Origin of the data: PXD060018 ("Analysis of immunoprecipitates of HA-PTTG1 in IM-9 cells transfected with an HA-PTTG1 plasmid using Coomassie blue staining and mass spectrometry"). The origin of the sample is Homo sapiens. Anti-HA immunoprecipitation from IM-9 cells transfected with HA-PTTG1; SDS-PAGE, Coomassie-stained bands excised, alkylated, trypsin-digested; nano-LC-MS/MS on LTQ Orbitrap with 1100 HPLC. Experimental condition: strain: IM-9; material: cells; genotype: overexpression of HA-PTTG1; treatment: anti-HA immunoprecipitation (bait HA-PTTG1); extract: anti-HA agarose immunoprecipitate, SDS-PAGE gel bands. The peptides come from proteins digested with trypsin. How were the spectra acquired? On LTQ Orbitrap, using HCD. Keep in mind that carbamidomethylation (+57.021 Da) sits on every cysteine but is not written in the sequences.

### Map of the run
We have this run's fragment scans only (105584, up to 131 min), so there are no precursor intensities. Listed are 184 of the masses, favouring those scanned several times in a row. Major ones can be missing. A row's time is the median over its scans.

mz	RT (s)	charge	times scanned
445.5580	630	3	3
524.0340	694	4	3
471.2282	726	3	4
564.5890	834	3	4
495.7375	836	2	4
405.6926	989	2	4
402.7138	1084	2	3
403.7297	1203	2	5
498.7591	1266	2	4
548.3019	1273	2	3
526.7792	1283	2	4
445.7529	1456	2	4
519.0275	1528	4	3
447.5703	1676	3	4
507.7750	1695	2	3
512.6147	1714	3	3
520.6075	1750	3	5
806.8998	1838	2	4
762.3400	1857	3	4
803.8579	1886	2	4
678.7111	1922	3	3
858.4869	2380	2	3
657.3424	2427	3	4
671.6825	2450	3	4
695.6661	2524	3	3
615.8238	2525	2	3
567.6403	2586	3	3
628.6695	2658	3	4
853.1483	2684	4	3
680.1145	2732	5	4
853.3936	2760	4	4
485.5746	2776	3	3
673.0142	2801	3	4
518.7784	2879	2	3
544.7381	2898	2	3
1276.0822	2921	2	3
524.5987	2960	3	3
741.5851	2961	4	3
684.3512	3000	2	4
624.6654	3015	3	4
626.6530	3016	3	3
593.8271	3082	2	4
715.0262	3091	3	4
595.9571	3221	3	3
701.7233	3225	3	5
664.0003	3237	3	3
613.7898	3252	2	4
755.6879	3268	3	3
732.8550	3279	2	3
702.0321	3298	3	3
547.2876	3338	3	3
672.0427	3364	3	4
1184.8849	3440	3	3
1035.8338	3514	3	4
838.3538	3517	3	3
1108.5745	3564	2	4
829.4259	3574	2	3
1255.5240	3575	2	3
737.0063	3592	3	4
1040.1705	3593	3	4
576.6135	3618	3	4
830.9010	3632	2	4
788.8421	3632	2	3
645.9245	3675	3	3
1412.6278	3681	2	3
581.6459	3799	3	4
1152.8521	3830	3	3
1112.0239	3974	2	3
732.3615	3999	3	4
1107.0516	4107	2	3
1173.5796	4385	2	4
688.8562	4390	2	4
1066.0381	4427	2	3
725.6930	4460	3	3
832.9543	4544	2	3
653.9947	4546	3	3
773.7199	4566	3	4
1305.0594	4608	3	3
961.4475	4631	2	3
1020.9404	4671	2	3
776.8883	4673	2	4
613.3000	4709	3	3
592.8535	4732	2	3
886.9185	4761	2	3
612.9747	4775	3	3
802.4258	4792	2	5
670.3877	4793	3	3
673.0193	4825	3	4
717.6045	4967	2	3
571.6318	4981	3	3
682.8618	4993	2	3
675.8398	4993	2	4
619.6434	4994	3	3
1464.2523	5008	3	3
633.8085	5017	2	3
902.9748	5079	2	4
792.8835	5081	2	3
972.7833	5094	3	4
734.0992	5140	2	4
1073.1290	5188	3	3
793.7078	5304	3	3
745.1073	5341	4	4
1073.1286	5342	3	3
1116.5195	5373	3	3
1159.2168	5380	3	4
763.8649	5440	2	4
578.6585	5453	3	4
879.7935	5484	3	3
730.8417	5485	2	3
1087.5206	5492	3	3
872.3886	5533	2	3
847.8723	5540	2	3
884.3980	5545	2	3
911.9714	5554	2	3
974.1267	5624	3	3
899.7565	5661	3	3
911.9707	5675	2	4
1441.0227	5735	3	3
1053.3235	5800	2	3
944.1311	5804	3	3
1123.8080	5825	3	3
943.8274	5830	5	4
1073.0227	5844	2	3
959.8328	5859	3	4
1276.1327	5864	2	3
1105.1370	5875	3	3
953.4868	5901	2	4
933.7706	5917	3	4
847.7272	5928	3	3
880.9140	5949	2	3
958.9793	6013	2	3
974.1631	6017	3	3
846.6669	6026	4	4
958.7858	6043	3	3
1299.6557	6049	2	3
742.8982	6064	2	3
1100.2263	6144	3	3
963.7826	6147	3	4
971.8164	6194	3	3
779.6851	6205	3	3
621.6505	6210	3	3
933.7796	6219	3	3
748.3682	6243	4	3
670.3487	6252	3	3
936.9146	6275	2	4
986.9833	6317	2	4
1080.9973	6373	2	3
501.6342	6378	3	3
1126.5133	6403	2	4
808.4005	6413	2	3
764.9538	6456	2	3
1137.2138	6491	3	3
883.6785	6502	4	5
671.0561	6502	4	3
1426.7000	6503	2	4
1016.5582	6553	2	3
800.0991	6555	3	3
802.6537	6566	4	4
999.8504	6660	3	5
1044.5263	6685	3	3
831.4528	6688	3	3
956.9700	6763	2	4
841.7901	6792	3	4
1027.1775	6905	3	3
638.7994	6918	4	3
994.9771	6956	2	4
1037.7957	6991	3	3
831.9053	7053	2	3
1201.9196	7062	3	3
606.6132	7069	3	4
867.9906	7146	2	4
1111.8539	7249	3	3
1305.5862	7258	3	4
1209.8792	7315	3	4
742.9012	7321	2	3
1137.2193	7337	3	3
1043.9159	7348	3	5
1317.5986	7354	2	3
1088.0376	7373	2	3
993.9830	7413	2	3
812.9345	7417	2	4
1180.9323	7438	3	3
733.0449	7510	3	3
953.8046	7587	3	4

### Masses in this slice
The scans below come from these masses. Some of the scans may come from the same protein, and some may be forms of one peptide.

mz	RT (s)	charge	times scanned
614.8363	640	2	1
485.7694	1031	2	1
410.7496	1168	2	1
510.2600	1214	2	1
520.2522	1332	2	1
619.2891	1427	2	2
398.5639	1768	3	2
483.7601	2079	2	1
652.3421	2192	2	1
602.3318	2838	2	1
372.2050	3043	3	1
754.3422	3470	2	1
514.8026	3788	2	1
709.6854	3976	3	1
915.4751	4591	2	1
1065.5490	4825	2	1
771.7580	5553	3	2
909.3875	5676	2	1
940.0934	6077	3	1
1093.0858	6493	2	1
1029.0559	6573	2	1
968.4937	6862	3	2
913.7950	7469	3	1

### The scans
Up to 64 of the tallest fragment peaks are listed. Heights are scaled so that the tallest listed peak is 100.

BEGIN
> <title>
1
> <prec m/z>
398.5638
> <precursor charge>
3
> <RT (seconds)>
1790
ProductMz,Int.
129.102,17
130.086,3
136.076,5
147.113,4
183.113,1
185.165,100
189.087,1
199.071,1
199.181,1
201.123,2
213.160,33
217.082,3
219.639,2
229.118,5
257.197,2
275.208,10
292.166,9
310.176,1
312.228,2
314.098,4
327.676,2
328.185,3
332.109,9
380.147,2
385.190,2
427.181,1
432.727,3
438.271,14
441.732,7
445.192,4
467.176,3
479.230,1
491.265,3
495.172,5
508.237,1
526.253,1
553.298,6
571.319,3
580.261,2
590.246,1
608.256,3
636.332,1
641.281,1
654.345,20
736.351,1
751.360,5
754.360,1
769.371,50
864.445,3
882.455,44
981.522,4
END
Candidate peptides:
#1 VLVLDTDYKK | 99%
Source protein: Beta-lactoglobulin (LGB, P02754, Bos taurus), a common contaminant
Matched peaks: 185.165 a2, 769.371 y6, 882.455 y7, 213.160 b2, 654.345 y5, 129.102 y1-H2O, 438.271 y3, 275.208 y2, 332.109 int. DTD, 292.166 int. YK, 441.732 y7^2, 553.298 y4, 751.360 y6-H2O, 229.118 int. LD, 136.076 Imm-Y, 495.172 int. DTDY, 445.192 int. LDTD, 147.113 y1, 314.098 int. DTD-H2O, 981.522 y8, 864.445 y7-H2O, 328.185 int. VLD, 130.086 y1-NH3, 217.082 int. DT, 491.265 y8^2, 432.727 y7-H2O^2, 201.123 int. LD-CO, 257.197 y2-H2O, 327.676 y5^2, 312.228 b3, 385.190 y6^2, 219.639 y3^2, 380.147 int. TDY, 636.332 y5-H2O, 199.071 int. DT-H2O, 189.087 int. DT-CO, 508.237 int. TDYK

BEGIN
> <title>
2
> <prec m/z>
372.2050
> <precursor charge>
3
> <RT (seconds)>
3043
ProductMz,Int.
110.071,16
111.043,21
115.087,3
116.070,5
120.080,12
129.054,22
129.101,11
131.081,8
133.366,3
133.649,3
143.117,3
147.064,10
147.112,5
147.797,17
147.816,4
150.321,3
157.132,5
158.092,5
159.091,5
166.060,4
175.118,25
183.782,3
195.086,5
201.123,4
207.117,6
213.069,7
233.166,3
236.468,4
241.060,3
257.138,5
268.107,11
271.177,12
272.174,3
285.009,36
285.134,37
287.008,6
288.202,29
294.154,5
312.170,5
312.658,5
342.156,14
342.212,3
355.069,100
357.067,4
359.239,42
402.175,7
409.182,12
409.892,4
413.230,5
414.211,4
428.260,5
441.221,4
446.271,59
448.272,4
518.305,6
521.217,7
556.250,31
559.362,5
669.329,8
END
Candidate peptides:
#1 FHGVDLSALR | 99%
Source protein: Histone-arginine methyltransferase CARM1 (CARM1, Q86X55)
Matched peaks: 446.271 y4, 359.239 y3, 285.134 b2, 556.250 b5, 288.202 y2, 175.118 y1, 110.071 Imm-H, 342.156 b3, 409.182 int. HGVD, 271.177 y2-NH3, 120.080 Imm-F, 669.329 b6, 158.092 y1-NH3, 294.154 int. HGV, 413.230 a4, 257.138 a2, 428.260 y4-H2O, 195.086 int. HG, 201.123 int. LS, 441.221 b4, 342.212 y3-NH3

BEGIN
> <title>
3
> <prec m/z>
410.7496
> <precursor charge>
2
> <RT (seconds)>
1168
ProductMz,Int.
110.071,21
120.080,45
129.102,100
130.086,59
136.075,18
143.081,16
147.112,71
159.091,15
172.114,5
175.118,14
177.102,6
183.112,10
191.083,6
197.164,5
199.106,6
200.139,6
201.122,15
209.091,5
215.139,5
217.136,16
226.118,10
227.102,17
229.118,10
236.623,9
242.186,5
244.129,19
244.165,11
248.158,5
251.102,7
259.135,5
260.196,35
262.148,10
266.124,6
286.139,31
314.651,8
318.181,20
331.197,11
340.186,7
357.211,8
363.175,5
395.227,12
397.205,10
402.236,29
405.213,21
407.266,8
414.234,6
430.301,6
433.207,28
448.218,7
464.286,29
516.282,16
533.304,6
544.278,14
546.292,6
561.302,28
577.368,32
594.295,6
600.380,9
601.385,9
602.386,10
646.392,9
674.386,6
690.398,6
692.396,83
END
Candidate peptides:
#1 KDIGFIK | 99%
Source protein: Small ribosomal subunit protein uS14 (RPS29, P62273)
Matched peaks: 129.102 y1-H2O, 692.396 y6, 147.112 y1, 130.086 y1-NH3, 120.080 Imm-F, 260.196 y2, 577.368 y5, 286.139 int. DIG, 402.236 precursor-NH3^2, 464.286 y4, 561.302 b5, 433.207 int. DIGF, 318.181 int. IGF, 244.129 b2, 227.102 b2-NH3, 201.122 int. DI-CO, 544.278 b5-NH3, 229.118 int. DI, 397.205 b4-NH3, 226.118 b2-H2O, 646.392 a6, 407.266 y3, 357.211 b3, 340.186 b3-NH3, 199.106 b4-NH3^2, 414.234 b4, 533.304 a5, 674.386 b6, 242.186 y2-H2O

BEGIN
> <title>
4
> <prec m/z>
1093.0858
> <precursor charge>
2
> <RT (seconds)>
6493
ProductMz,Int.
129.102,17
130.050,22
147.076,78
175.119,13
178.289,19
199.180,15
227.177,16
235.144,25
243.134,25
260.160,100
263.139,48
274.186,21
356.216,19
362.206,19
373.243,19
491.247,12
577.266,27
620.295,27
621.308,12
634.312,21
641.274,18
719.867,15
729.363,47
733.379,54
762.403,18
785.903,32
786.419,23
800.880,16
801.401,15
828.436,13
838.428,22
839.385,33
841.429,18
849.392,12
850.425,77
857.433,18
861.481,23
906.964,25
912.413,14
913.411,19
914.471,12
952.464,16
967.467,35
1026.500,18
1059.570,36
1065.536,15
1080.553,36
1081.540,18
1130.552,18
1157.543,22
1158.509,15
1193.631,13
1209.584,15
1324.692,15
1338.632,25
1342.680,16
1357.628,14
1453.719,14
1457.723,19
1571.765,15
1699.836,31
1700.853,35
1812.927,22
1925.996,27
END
Candidate peptides:
#1 VYVEELKPTPEGDLEILLQ | 99%
Source protein: Beta-lactoglobulin (LGB, P02754, Bos taurus), a common contaminant
Matched peaks: 260.160 y2, 147.076 y1, 850.425 b15^2, 733.379 b6, 263.139 b2, 729.363 b13^2, 1059.570 b9, 1700.853 b15 isotope, 785.903 b14^2, 1699.836 b15, 1925.996 b17, 620.295 b5, 235.144 a2, 243.134 y2-NH3, 906.964 b16^2, 861.481 b7, 1812.927 b16, 130.050 y1-NH3, 362.206 b3, 373.243 y3, 1457.723 b13, 356.216 y3-NH3, 641.274 int. PEGDLE, 841.429 b15-H2O^2, 1342.680 b12, 227.177 int. IL, 199.180 int. IL-CO, 1324.692 y12, 491.247 b4

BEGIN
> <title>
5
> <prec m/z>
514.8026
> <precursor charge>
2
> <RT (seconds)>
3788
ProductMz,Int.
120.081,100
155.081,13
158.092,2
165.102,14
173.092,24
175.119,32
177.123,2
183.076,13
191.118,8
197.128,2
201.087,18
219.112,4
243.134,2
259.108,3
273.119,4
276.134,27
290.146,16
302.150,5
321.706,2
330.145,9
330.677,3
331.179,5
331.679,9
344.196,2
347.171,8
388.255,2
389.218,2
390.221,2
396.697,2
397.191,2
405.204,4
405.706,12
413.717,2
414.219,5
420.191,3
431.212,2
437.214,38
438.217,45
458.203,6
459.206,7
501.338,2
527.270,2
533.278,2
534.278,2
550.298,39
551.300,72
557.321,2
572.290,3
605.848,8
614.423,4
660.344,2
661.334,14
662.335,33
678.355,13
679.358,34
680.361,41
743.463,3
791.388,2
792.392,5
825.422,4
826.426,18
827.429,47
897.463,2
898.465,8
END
Candidate peptides:
#1 GDLEILLQK | 55%
Source protein: Beta-lactoglobulin (LGB, P02754, Bos taurus), a common contaminant, if the peptide is right
Matched peaks: 614.423 y5, 743.463 y6, 501.338 y4, 388.255 y3

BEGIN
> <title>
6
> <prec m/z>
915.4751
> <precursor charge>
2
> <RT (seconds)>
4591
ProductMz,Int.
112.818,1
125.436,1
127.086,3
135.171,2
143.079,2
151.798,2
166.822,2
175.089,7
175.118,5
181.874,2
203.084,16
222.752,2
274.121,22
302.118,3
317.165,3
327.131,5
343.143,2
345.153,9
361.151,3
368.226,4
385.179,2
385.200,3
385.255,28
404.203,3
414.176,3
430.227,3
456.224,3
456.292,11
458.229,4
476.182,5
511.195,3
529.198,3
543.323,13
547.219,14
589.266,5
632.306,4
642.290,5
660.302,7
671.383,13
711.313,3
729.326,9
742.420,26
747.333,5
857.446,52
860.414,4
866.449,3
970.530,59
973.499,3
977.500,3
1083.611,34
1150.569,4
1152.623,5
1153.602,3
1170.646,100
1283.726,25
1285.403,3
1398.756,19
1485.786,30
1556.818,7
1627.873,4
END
Candidate peptides:
#1 AMAASDISLLDAQSAPLR | 99%
Source protein: Beta-lactoglobulin (LGB, P02754, Bos taurus), a common contaminant
Matched peaks: 1170.646 y11, 970.530 y9, 857.446 y8, 1083.611 y10, 1485.786 y14, 385.255 y3, 742.420 y7, 1283.726 y12, 274.121 b3, 1398.756 y13, 203.084 b2, 547.219 b6, 543.323 y5, 671.383 y6, 456.292 y4, 729.326 b8-H2O, 175.089 a2, 660.302 b7, 1556.818 y15, 175.118 y1, 642.290 b7-H2O, 747.333 b8, 860.414 b9, 1627.873 y16, 632.306 a7, 368.226 y3-NH3, 361.151 int. MAAS, 973.499 b10, 414.176 b5-H2O

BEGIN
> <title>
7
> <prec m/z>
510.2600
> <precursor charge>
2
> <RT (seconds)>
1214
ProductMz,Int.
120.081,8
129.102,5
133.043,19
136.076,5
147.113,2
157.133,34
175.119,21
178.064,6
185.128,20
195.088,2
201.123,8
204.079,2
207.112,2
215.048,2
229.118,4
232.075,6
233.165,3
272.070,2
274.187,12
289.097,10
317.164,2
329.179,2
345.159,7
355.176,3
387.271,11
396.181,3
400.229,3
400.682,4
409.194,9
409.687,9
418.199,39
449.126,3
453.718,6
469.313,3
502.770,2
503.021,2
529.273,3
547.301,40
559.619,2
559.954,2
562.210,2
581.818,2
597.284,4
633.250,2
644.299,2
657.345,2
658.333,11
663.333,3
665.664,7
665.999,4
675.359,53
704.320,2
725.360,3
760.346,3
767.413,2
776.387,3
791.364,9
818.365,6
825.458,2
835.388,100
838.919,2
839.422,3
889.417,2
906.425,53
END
Candidate peptides:
#1 LACQCLVR | 99%
Source protein: Beta-lactoglobulin (LGB, P02754, Bos taurus), a common contaminant
Matched peaks: 835.388 y6, 906.425 y7, 675.359 y5, 547.301 y4, 418.199 y6^2, 157.133 a2, 175.119 y1, 185.128 b2, 133.043 Imm-C(cam), 274.187 y2, 658.333 y5-NH3, 387.271 y3, 289.097 int. CQ, 409.687 y6-NH3^2, 345.159 b3, 818.365 y6-NH3, 453.718 y7^2, 232.075 int. AC, 449.126 int. CQC, 204.079 int. AC-CO, 633.250 b5, 317.164 a3, 562.210 int. CQCL

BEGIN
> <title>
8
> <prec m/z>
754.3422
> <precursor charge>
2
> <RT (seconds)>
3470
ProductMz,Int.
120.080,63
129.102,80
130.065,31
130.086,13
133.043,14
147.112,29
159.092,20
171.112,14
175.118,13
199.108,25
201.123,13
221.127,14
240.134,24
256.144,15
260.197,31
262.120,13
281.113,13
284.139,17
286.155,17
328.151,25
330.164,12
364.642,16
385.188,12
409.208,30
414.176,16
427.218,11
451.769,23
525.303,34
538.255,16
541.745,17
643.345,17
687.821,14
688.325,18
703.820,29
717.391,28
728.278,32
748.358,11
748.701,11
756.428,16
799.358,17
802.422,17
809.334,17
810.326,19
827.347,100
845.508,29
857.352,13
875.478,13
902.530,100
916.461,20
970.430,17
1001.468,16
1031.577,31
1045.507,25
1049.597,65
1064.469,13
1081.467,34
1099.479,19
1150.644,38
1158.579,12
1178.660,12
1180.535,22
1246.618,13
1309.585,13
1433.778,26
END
Candidate peptides:
#1 TPEVDDEALEKFD | 99%
Source protein: Beta-lactoglobulin (LGB, P02754, Bos taurus), a common contaminant
Matched peaks: 120.080 Imm-F, 1081.467 y9, 409.208 y3, 703.820 y12^2, 199.108 b2, 328.151 b3, 1180.535 y10, 1099.479 b10, 688.325 b12^2 isotope, 970.430 b9, 538.255 y4, 687.821 b12^2, 171.112 a2, 1309.585 y11, 857.352 b8, 281.113 y2, 427.218 b4

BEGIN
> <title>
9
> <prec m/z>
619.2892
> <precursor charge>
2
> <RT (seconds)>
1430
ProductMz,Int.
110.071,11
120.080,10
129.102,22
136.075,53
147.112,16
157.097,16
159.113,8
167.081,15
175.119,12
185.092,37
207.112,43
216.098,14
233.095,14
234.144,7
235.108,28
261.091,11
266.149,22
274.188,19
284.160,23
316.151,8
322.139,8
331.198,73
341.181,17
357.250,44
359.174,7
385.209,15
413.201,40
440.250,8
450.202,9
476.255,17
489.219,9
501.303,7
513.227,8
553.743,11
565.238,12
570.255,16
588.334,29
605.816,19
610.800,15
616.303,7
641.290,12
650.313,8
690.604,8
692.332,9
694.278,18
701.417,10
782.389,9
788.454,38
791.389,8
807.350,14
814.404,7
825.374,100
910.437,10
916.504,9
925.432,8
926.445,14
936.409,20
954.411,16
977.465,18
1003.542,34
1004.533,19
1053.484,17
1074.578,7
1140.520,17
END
Candidate peptides:
#1 PSVEPSAGHDEL | 99%
Source protein: Stromal cell-derived factor 2-like protein 1 (SDF2L1, Q9HCN8)
Matched peaks: 825.374 y8, 413.201 b4, 185.092 b2, 284.160 b3, 266.149 b3-H2O, 936.409 y9-H2O, 1053.484 y10, 1140.520 y11, 954.411 y9, 157.097 a2, 570.255 y5, 167.081 b2-H2O, 385.209 a4, 216.098 int. SAG, 807.350 y8-H2O, 565.238 int. PSAGHD, 641.290 y6, 553.743 b11^2, 110.071 Imm-H, 489.219 b10^2, 650.313 b7-H2O, 316.151 int. SVE, 513.227 y4

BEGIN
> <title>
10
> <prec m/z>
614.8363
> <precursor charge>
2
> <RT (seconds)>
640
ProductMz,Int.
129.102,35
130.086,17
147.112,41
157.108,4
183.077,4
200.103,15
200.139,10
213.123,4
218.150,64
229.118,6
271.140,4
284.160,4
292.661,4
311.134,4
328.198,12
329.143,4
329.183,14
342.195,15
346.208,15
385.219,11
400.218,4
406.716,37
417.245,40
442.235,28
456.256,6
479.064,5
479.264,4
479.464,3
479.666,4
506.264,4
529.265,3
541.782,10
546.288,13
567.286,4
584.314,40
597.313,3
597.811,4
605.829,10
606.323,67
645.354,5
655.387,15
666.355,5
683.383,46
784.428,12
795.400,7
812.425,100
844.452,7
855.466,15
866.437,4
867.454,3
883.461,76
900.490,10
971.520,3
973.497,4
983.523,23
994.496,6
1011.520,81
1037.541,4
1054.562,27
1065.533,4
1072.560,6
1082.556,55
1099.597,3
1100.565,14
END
Candidate peptides:
#1 GLERQVEELR | 95%
Source protein: Voltage-gated monoatomic cation channel TMEM109 (TMEM109, Q9BVC6)
Matched peaks: 812.425 b7, 606.323 precursor-NH3^2, 683.383 b6, 584.314 b5, 417.245 y3, 406.716 b7^2, 655.387 a6, 342.195 b6^2, 546.288 y4, 784.428 a7, 605.829 precursor-H2O^2, 795.400 b7-NH3, 456.256 b4, 645.354 y5, 666.355 b6-NH3, 292.661 b5^2, 400.218 y3-NH3, 157.108 y1-H2O, 567.286 b5-NH3, 529.265 y4-NH3

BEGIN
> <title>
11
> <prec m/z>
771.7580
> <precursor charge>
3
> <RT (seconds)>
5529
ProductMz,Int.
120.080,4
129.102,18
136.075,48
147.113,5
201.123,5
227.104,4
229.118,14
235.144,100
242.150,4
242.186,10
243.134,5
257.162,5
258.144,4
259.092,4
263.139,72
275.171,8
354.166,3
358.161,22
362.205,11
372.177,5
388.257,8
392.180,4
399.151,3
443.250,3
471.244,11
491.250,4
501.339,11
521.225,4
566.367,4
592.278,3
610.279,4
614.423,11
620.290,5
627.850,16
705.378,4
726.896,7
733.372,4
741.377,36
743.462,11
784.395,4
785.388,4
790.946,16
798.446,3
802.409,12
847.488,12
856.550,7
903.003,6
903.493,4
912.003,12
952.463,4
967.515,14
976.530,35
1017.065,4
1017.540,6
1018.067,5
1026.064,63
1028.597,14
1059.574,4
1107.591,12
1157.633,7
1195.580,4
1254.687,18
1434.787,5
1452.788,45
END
Relative to scan 4, the neutral mass is about 128.10 Da heavier. The peaks in common include scan 4's b2, b3, b4, b5, b6 and b9. Moved by the same mass: scan 4's y1 to 275.171 (y2 here), y2 to 388.257 (y3 here), y3 to 501.339 (y4 here), y12 to 1452.788 (y13 here).
Candidate peptides:
#1 VYVEELKPTPEGDLEILLQK | 99%
Source protein: Beta-lactoglobulin (LGB, P02754, Bos taurus), a common contaminant
Matched peaks: 235.144 a2, 263.139 b2, 1026.064 y18^2, 136.075 Imm-Y, 1452.788 y13, 976.530 y17^2, 358.161 int. VEE, 129.102 y1-H2O, 1254.687 y11, 627.850 y11^2, 790.946 y14^2, 1028.597 y9, 967.515 y17-H2O^2, 229.118 int. VE, 912.003 y16^2, 847.488 y15^2, 1107.591 y19^2, 501.339 y4, 614.423 y5, 743.462 y6, 471.244 b8-NH3^2, 362.205 b3, 242.186 int. LK, 275.171 y2, 388.257 y3, 856.550 y7, 1157.633 y10, 726.896 y13^2, 903.003 y16-H2O^2, 1017.540 y18-NH3^2, 201.123 int. VE-CO, 147.113 y1, 620.290 b5, 257.162 y2-H2O, 372.177 int. EEL, 1434.787 y13-H2O, 243.134 int. EL, 227.104 int. PE, 392.180 int. YVE, 491.250 b4, 1059.574 b9, 258.144 y2-NH3, 259.092 int. EE, 733.372 b6, 521.225 int. YVEE, 903.493 y16-NH3^2, 1017.065 y18-H2O^2, 705.378 a6, 242.150 int. LQ, 354.166 int. EEL-H2O, 399.151 int. PEGD

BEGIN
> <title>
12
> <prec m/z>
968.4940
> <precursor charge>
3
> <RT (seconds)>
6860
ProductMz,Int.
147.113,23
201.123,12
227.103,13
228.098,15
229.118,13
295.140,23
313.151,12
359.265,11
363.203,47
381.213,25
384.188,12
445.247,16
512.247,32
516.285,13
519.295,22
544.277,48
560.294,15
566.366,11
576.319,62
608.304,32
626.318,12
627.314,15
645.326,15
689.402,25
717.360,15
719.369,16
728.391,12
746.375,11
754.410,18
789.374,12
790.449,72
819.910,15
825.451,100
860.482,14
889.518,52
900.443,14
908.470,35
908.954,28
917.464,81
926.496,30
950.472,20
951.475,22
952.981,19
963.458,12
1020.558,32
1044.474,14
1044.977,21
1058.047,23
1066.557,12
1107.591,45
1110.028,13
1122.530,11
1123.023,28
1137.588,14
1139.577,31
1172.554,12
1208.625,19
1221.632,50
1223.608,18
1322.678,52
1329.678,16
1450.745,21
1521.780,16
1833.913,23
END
Candidate peptides:
#1 (+43.01)-TTPPSVYPLAPGSAAQTNSMVTLGCLVK | 50%
Matched peaks: 917.464 y18^2, 790.449 y7, 576.319 y5, 889.518 y8, 1322.678 y12, 1221.632 y11, 544.277 int. PPSVY, 1107.591 y10, 1020.558 y9, 608.304 b6-H2O, 512.247 int. PGSAAQ, 1139.577 y22^2, 908.954 y18-NH3^2, 689.402 y6, 381.213 int. PPSV, 1833.913 y18, 147.113 y1, 1058.047 y21^2, 519.295 y4, 1450.745 y13, 952.981 y19^2, 1521.780 y14, 445.247 int. YPLA, 1329.678 y26^2, 228.098 b2-H2O, 717.360 y13-NH3^2, 313.151 int. APGS, 789.374 b7, 384.188 int. PGSAA, 626.318 b6, 201.123 int. VT, 359.265 y3

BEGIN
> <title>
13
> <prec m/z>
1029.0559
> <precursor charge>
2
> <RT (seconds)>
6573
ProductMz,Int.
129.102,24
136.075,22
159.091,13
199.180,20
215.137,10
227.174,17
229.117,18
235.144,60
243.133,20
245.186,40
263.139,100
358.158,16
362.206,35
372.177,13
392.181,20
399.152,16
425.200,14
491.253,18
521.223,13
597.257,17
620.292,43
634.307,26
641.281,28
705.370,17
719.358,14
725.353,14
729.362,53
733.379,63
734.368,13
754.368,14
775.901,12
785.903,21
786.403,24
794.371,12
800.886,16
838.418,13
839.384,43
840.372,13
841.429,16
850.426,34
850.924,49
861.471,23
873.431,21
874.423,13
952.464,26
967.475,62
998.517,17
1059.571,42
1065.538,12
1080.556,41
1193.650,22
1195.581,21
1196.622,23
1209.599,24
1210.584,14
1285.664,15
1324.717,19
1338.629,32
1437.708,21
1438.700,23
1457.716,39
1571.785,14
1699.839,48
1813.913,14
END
Compared with scan 4, the neutral mass is about 128.06 Da lighter. The peaks in common include scan 4's b6, b7, b9, b13, b13^2, b14^2, b15 and b15^2. Moved by the same mass: scan 4's y3 to 245.186 (y2 here).
Candidate peptides:
#1 VYVEELKPTPEGDLEILL | 99%
Source protein: Beta-lactoglobulin (LGB, P02754, Bos taurus), a common contaminant
Matched peaks: 263.139 b2, 733.379 b6, 235.144 a2, 729.362 b13^2, 850.924 b15^2 isotope, 1699.839 b15, 620.292 b5, 1059.571 b9, 245.186 y2, 1457.716 b13, 362.206 b3, 850.426 b15^2, 641.281 int. PEGDLE, 786.403 b14^2 isotope, 861.471 b7, 136.075 Imm-Y, 785.903 b14^2, 392.181 int. YVE, 243.133 int. EL, 229.117 int. VE, 491.253 b4, 227.174 y2-H2O, 358.158 int. VEE, 399.152 int. PEGD, 1285.664 b11, 425.200 int. PTPE, 372.177 int. EEL, 521.223 int. YVEE, 215.137 int. EL-CO

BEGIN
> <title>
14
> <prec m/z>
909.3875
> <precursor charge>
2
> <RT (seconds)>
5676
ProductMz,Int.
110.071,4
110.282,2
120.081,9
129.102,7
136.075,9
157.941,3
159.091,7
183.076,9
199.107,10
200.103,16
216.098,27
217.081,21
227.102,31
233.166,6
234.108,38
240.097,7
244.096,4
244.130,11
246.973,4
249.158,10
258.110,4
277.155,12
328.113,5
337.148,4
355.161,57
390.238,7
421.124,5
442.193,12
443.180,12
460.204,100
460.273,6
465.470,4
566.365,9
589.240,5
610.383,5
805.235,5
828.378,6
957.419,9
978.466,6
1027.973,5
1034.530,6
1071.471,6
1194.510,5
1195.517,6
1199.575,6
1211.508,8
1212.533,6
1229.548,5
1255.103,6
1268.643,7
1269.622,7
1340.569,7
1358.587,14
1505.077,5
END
Candidate peptides:
#1 YLLFCMENSAEPEQS | 99%
Source protein: Beta-lactoglobulin (LGB, P02754, Bos taurus), a common contaminant
Matched peaks: 460.204 y4, 355.161 int. PEQ, 234.108 y2, 227.102 int. EP, 216.098 y2-H2O, 217.081 y2-NH3, 1358.587 b11, 442.193 y4-H2O, 443.180 y4-NH3, 277.155 b2, 199.107 int. EP-CO, 249.158 a2, 120.081 Imm-F, 136.075 Imm-Y, 957.419 b7, 240.097 int. EQ-H2O, 390.238 b3, 1340.569 b11-H2O, 828.378 b6, 1071.471 b8, 589.240 y5, 421.124 int. CME, 258.110 int. EQ, 337.148 int. PEQ-H2O

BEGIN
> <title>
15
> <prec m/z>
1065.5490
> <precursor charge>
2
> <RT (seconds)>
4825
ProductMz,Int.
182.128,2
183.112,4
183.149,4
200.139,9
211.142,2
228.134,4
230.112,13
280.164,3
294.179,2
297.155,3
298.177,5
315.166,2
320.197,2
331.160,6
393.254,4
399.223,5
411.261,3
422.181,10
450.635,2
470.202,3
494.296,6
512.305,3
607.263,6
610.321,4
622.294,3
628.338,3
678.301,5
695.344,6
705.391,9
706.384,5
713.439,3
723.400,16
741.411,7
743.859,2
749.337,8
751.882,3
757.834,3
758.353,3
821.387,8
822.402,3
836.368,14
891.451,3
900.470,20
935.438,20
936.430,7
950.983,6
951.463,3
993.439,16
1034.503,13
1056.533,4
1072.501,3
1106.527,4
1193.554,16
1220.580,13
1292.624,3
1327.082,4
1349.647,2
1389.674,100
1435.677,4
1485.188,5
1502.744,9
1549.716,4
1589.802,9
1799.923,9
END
Candidate peptides:
#1 TQTPLSLPVSLGDQASISCR | 99%
Matched peaks: 1389.674 y13, 900.470 y17^2, 993.439 y9, 1193.554 y11, 723.400 b7-H2O, 230.112 b2, 422.181 y3, 1799.923 y17, 1589.802 y15, 1502.744 y14, 821.387 y7, 741.411 b7, 331.160 b3, 695.344 y13^2, 950.983 y18^2, 298.177 int. PLS, 399.223 int. TPLS, 1106.527 y10, 1056.533 precursor-H2O^2, 183.149 int. PL-CO, 610.321 b6-H2O, 622.294 y5, 1292.624 y12, 411.261 int. PLSL, 751.882 y14^2, 280.164 int. PLS-H2O, 891.451 y17-H2O^2, 211.142 int. PL

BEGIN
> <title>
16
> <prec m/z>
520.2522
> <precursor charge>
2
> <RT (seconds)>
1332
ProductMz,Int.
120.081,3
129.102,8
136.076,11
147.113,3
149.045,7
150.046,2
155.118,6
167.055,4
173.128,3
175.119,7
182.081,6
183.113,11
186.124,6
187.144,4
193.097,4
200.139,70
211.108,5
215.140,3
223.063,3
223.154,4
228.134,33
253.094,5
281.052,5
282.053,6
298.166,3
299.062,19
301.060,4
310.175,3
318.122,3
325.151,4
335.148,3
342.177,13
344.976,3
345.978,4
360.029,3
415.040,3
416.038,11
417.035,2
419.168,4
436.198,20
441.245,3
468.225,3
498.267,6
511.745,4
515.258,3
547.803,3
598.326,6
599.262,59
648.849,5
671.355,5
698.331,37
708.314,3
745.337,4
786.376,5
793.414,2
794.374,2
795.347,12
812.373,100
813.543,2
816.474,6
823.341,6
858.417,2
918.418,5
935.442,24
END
Candidate peptides:
#1 NLNVYTCR | 99%
Matched peaks: 812.373 y6, 200.139 a2, 599.262 y4, 698.331 y5, 228.134 b2, 436.198 y3, 342.177 b3, 795.347 y6-NH3, 136.076 Imm-Y, 175.119 y1, 211.108 b2-NH3, 325.151 b3-NH3, 511.745 precursor-NH3^2, 419.168 y3-NH3, 335.148 y2, 441.245 b4, 318.122 y2-NH3

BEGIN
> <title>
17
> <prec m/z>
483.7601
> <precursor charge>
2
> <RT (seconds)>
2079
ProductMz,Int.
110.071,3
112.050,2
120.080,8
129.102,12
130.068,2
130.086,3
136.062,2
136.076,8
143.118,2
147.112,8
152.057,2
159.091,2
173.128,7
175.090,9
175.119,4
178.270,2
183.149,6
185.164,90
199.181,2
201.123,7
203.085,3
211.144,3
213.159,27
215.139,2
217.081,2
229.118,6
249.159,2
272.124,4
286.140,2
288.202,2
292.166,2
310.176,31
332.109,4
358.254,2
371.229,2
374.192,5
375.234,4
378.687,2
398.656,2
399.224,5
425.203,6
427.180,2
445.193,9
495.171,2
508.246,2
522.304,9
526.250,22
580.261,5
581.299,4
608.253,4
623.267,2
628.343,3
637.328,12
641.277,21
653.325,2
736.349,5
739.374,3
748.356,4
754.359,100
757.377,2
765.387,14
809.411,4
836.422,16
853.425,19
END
Candidate peptides:
#1 LVLDTDYK | 99%
Source protein: Beta-lactoglobulin (LGB, P02754, Bos taurus), a common contaminant
Matched peaks: 754.359 y6, 185.164 a2, 310.176 y2, 213.159 b2, 526.250 y4, 641.277 y5, 853.425 y7, 129.102 y1-H2O, 445.193 int. LDTD, 147.112 y1, 136.076 Imm-Y, 201.123 int. LD-CO, 229.118 int. LD, 425.203 y3, 736.349 y6-H2O, 332.109 int. DTD, 130.086 y1-NH3, 292.166 y2-H2O, 495.171 int. DTDY, 623.267 y5-H2O, 217.081 int. DT

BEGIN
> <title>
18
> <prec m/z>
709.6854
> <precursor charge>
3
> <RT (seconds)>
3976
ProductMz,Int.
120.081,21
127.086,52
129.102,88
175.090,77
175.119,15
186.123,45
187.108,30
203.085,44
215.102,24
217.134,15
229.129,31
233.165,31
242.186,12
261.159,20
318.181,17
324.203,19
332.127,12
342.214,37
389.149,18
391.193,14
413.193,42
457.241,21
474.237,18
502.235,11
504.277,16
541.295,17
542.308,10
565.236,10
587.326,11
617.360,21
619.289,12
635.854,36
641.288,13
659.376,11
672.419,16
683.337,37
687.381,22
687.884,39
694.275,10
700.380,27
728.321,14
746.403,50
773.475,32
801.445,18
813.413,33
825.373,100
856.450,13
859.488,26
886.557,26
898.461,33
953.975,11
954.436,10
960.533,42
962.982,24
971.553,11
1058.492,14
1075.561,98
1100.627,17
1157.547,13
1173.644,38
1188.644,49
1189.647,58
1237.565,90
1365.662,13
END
Relative to scan 9, this peptide measures about 889.47 Da heavier. Recurring here: scan 9's y6 and y8. Moved by the same mass: scan 9's b3 to 1173.644 (b11 here).
Candidate peptides:
#1 AMEGIFIKPSVEPSAGHDEL | 99%
Source protein: Stromal cell-derived factor 2-like protein 1 (SDF2L1, Q9HCN8)
Matched peaks: 825.373 y8, 1237.565 y12, 175.090 a2, 203.085 b2, 413.193 y8^2, 1173.644 b11, 683.337 y13^2, 898.461 y17^2, 813.413 y15^2, 962.982 y18^2, 120.081 Imm-F, 474.237 a5, 389.149 b4, 318.181 int. GIF, 728.321 y7, 641.288 y6, 1365.662 y13, 619.289 y12^2, 332.127 b3, 953.975 y18-H2O^2, 587.326 b11^2, 502.235 b5, 565.236 int. PSAGHD

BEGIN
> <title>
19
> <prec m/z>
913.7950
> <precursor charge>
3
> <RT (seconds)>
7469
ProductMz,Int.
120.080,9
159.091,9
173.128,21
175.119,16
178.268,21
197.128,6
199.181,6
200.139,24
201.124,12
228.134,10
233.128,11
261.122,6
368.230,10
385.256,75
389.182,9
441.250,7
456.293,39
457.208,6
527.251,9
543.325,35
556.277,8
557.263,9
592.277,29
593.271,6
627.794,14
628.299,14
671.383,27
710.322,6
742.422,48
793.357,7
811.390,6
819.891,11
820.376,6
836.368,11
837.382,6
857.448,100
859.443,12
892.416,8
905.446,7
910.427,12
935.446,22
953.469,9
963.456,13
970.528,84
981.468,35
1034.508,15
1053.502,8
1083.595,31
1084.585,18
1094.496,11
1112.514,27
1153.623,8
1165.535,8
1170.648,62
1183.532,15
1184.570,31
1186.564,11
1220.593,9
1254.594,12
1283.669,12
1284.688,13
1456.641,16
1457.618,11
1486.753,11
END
Against scan 6, the neutral mass is about 909.43 Da heavier. Shared peaks include scan 6's y3, y4, y5, y6, y7, y8, y9 and y11. Shifted by that mass: scan 6's b2 to 1112.514 (b10 here), b6 to 1456.641 (b14 here).
Candidate peptides:
#1 VAGTW(+31.99)YSLAMAASDISLLDAQSAPLR | 85%
Source protein: Beta-lactoglobulin (LGB, P02754, Bos taurus), a common contaminant
Matched peaks: 857.448 y8, 970.528 y9, 385.256 y3, 1170.648 y11, 742.422 y7, 456.293 y4, 543.325 y5, 981.468 b9, 1112.514 b10, 671.383 y6, 200.139 a3, 173.128 int. SL-CO, 175.119 y1, 1456.641 b14, 963.456 b9-H2O, 910.427 b8, 201.124 int. SL, 1094.496 b10-H2O, 228.134 b3, 368.230 y3-NH3, 953.469 a9, 159.091 Imm-W, 1165.535 b11-H2O, 892.416 b8-H2O, 1153.623 y11-NH3

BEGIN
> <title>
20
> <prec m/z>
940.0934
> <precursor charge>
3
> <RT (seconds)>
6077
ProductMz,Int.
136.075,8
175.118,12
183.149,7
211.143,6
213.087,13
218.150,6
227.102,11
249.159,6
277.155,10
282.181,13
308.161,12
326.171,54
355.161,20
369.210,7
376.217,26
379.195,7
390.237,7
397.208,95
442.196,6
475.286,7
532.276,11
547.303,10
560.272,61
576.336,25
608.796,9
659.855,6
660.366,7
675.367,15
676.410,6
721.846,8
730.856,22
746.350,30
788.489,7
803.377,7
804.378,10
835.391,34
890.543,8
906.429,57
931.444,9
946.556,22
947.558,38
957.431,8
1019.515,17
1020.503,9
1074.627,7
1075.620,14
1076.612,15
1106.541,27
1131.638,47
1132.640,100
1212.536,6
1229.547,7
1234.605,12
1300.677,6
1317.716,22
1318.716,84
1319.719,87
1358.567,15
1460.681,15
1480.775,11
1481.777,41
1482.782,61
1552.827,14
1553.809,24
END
Compared with scan 14, the neutral mass is about 1000.50 Da heavier. The peaks in common include scan 14's b2, b3, b7 and b11. Shifted by that mass: scan 14's y2 to 1234.605 (y10 here), y4 to 1460.681 (y12 here).
Candidate peptides:
#1 YLLFCMENSAEPEQSLACQCLVR | 99%
Source protein: Beta-lactoglobulin (LGB, P02754, Bos taurus), a common contaminant
Matched peaks: 906.429 y7, 835.391 y6, 1106.541 y9, 730.856 y12^2, 355.161 int. PEQ, 1019.515 y8, 1358.567 b11, 675.367 y5, 1460.681 y12, 175.118 y1, 1234.605 y10, 547.303 y4, 277.155 b2, 931.444 y16^2, 608.796 y10-H2O^2, 721.846 y12-H2O^2, 136.075 Imm-Y, 957.431 b7, 390.237 b3, 1229.547 b10, 442.196 int. PEQS, 249.159 a2

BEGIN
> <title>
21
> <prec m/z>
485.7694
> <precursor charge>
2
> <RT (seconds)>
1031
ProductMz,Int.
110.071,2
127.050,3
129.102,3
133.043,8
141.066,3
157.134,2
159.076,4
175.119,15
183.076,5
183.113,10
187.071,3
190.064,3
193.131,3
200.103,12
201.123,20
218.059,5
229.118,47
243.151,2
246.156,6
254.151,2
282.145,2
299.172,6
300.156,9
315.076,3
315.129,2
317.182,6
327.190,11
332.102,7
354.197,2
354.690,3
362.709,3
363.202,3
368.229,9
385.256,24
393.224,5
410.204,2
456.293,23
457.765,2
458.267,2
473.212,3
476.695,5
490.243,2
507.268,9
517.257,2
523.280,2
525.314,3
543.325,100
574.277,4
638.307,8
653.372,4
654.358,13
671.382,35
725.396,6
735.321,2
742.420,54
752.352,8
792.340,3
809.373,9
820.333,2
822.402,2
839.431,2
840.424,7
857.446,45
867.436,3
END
Relative to scan 6, the neutral mass is about 859.41 Da lighter. Shared peaks include scan 6's y1, y3, y4, y5, y6, y7 and y8.
Candidate peptides:
#1 LDAQSAPLR | 99%
Source protein: Beta-lactoglobulin (LGB, P02754, Bos taurus), a common contaminant
Matched peaks: 543.325 y5, 742.420 y7, 229.118 b2, 857.446 y8, 671.382 y6, 385.256 y3, 456.293 y4, 201.123 a2, 175.119 y1, 654.358 y6-NH3, 200.103 int. AQ, 327.190 y6-H2O^2, 368.229 y3-NH3, 300.156 b3, 840.424 y8-NH3, 725.396 y7-NH3, 653.372 y6-H2O, 159.076 int. SA, 363.202 y7-NH3^2, 187.071 int. DA, 525.314 y5-H2O, 362.709 y7-H2O^2, 141.066 int. SA-H2O, 315.129 int. DAQ, 839.431 y8-H2O, 282.145 b3-H2O, 410.204 b4-H2O

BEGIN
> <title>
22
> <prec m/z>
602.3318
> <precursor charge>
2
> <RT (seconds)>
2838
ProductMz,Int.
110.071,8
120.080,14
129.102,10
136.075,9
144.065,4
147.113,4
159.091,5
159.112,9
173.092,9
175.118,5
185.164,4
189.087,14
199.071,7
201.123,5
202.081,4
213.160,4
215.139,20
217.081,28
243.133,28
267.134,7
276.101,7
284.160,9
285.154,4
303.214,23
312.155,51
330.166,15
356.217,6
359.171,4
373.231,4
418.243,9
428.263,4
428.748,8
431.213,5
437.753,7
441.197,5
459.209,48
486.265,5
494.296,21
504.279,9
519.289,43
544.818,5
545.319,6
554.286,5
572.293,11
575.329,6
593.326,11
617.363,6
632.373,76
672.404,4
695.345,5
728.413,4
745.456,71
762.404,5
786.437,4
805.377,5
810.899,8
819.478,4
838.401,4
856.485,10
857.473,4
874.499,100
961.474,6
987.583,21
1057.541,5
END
Candidate peptides:
#1 ELSEISERLK | 85%
Source protein: Kanadaptin (SLC4A1AP, Q9BWU0)
Matched peaks: 874.499 y7, 632.373 y5, 745.456 y6, 312.155 b3-H2O, 459.209 b4, 243.133 b2, 217.081 int. SE, 215.139 a2, 330.166 b3, 189.087 int. SE-CO, 572.293 b5, 593.326 precursor-H2O^2, 129.102 y1-H2O, 856.485 y7-H2O, 428.748 y7-H2O^2, 437.753 y7^2, 199.071 int. SE-H2O, 431.213 a4, 486.265 int. ISER, 441.197 b4-H2O, 554.286 b5-H2O, 201.123 int. LS, 147.113 y1, 373.231 y6^2, 857.473 y7-NH3

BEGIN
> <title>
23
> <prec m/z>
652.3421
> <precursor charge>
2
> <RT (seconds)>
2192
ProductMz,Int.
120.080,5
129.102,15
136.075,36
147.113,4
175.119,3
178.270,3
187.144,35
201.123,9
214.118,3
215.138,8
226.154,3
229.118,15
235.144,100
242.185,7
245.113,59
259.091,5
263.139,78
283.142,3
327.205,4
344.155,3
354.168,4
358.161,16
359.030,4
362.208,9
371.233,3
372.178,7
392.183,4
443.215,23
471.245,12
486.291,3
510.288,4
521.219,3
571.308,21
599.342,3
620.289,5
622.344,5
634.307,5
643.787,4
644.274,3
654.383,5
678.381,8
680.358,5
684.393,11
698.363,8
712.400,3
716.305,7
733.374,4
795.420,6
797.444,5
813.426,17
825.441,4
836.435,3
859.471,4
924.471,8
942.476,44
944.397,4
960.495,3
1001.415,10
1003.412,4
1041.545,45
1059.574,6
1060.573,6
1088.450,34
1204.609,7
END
Relative to scan 13, the neutral mass is about 753.43 Da lighter. Shared peaks include that scan's b2, b3, b5, b6 and b9.
Candidate peptides:
#1 VYVEELKPTPE | 99%
Source protein: Beta-lactoglobulin (LGB, P02754, Bos taurus), a common contaminant
Matched peaks: 235.144 a2, 263.139 b2, 245.113 y2, 1041.545 y9, 942.476 y8, 136.075 Imm-Y, 443.215 y4, 571.308 y5, 358.161 int. VEE, 229.118 int. VE, 471.245 int. VEEL, 684.393 y6, 362.208 b3, 201.123 int. VE-CO, 924.471 y8-H2O, 1204.609 y10, 372.178 int. EEL, 242.185 int. LK, 795.420 y7-H2O, 1060.573 b9 isotope, 1059.574 b9, 259.091 int. EE, 620.289 b5, 354.168 int. EEL-H2O, 327.205 int. KPT, 392.183 int. YVE, 733.374 b6, 226.154 int. KP

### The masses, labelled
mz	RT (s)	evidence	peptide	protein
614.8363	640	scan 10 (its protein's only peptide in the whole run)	GLERQVEELR	TMEM109 (rests on one peptide)
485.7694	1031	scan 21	LDAQSAPLR	LGB of Bos taurus, a contaminant
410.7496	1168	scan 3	KDIGFIK	RPS29
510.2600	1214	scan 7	LACQCLVR	LGB of Bos taurus, a contaminant
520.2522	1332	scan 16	NLNVYTCR	-
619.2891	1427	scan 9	PSVEPSAGHDEL	SDF2L1
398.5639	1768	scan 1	VLVLDTDYKK	LGB of Bos taurus, a contaminant
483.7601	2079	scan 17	LVLDTDYK	LGB of Bos taurus, a contaminant
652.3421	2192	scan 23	VYVEELKPTPE	LGB of Bos taurus, a contaminant
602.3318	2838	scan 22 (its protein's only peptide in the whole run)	ELSEISERLK	SLC4A1AP (rests on one peptide)
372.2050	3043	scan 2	FHGVDLSALR	CARM1
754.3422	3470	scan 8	TPEVDDEALEKFD	LGB of Bos taurus, a contaminant
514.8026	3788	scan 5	GDLEILLQK (uncertain)	LGB of Bos taurus, a contaminant, if the peptide is right
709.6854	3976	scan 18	AMEGIFIKPSVEPSAGHDEL	SDF2L1
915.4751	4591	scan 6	AMAASDISLLDAQSAPLR	LGB of Bos taurus, a contaminant
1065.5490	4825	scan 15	TQTPLSLPVSLGDQASISCR	-
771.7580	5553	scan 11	VYVEELKPTPEGDLEILLQK	LGB of Bos taurus, a contaminant
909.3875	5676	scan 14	YLLFCMENSAEPEQS	LGB of Bos taurus, a contaminant
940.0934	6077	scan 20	YLLFCMENSAEPEQSLACQCLVR	LGB of Bos taurus, a contaminant
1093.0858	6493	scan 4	VYVEELKPTPEGDLEILLQ	LGB of Bos taurus, a contaminant
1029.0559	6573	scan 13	VYVEELKPTPEGDLEILL	LGB of Bos taurus, a contaminant
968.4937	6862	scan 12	(+43.01)-TTPPSVYPLAPGSAAQTNSMVTLGCLVK (only a guess)	-
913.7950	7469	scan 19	VAGTW(+31.99)YSLAMAASDISLLDAQSAPLR	LGB of Bos taurus, a contaminant

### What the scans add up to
- Scans 1, 4, 6, 7, 8, 11, 13, 14, 17, 19, 20, 21 and 23: 13 peptides of Beta-lactoglobulin (LGB, P02754, Bos taurus), a common contaminant. These scans cover residues 31-76 and 108-153 of its 178 residues. Scan 5 may belong here too.
- Scans 9 and 18: 2 peptides of Stromal cell-derived factor 2-like protein 1 (SDF2L1, Q9HCN8). These scans cover residues 202-221 of its 221 residues.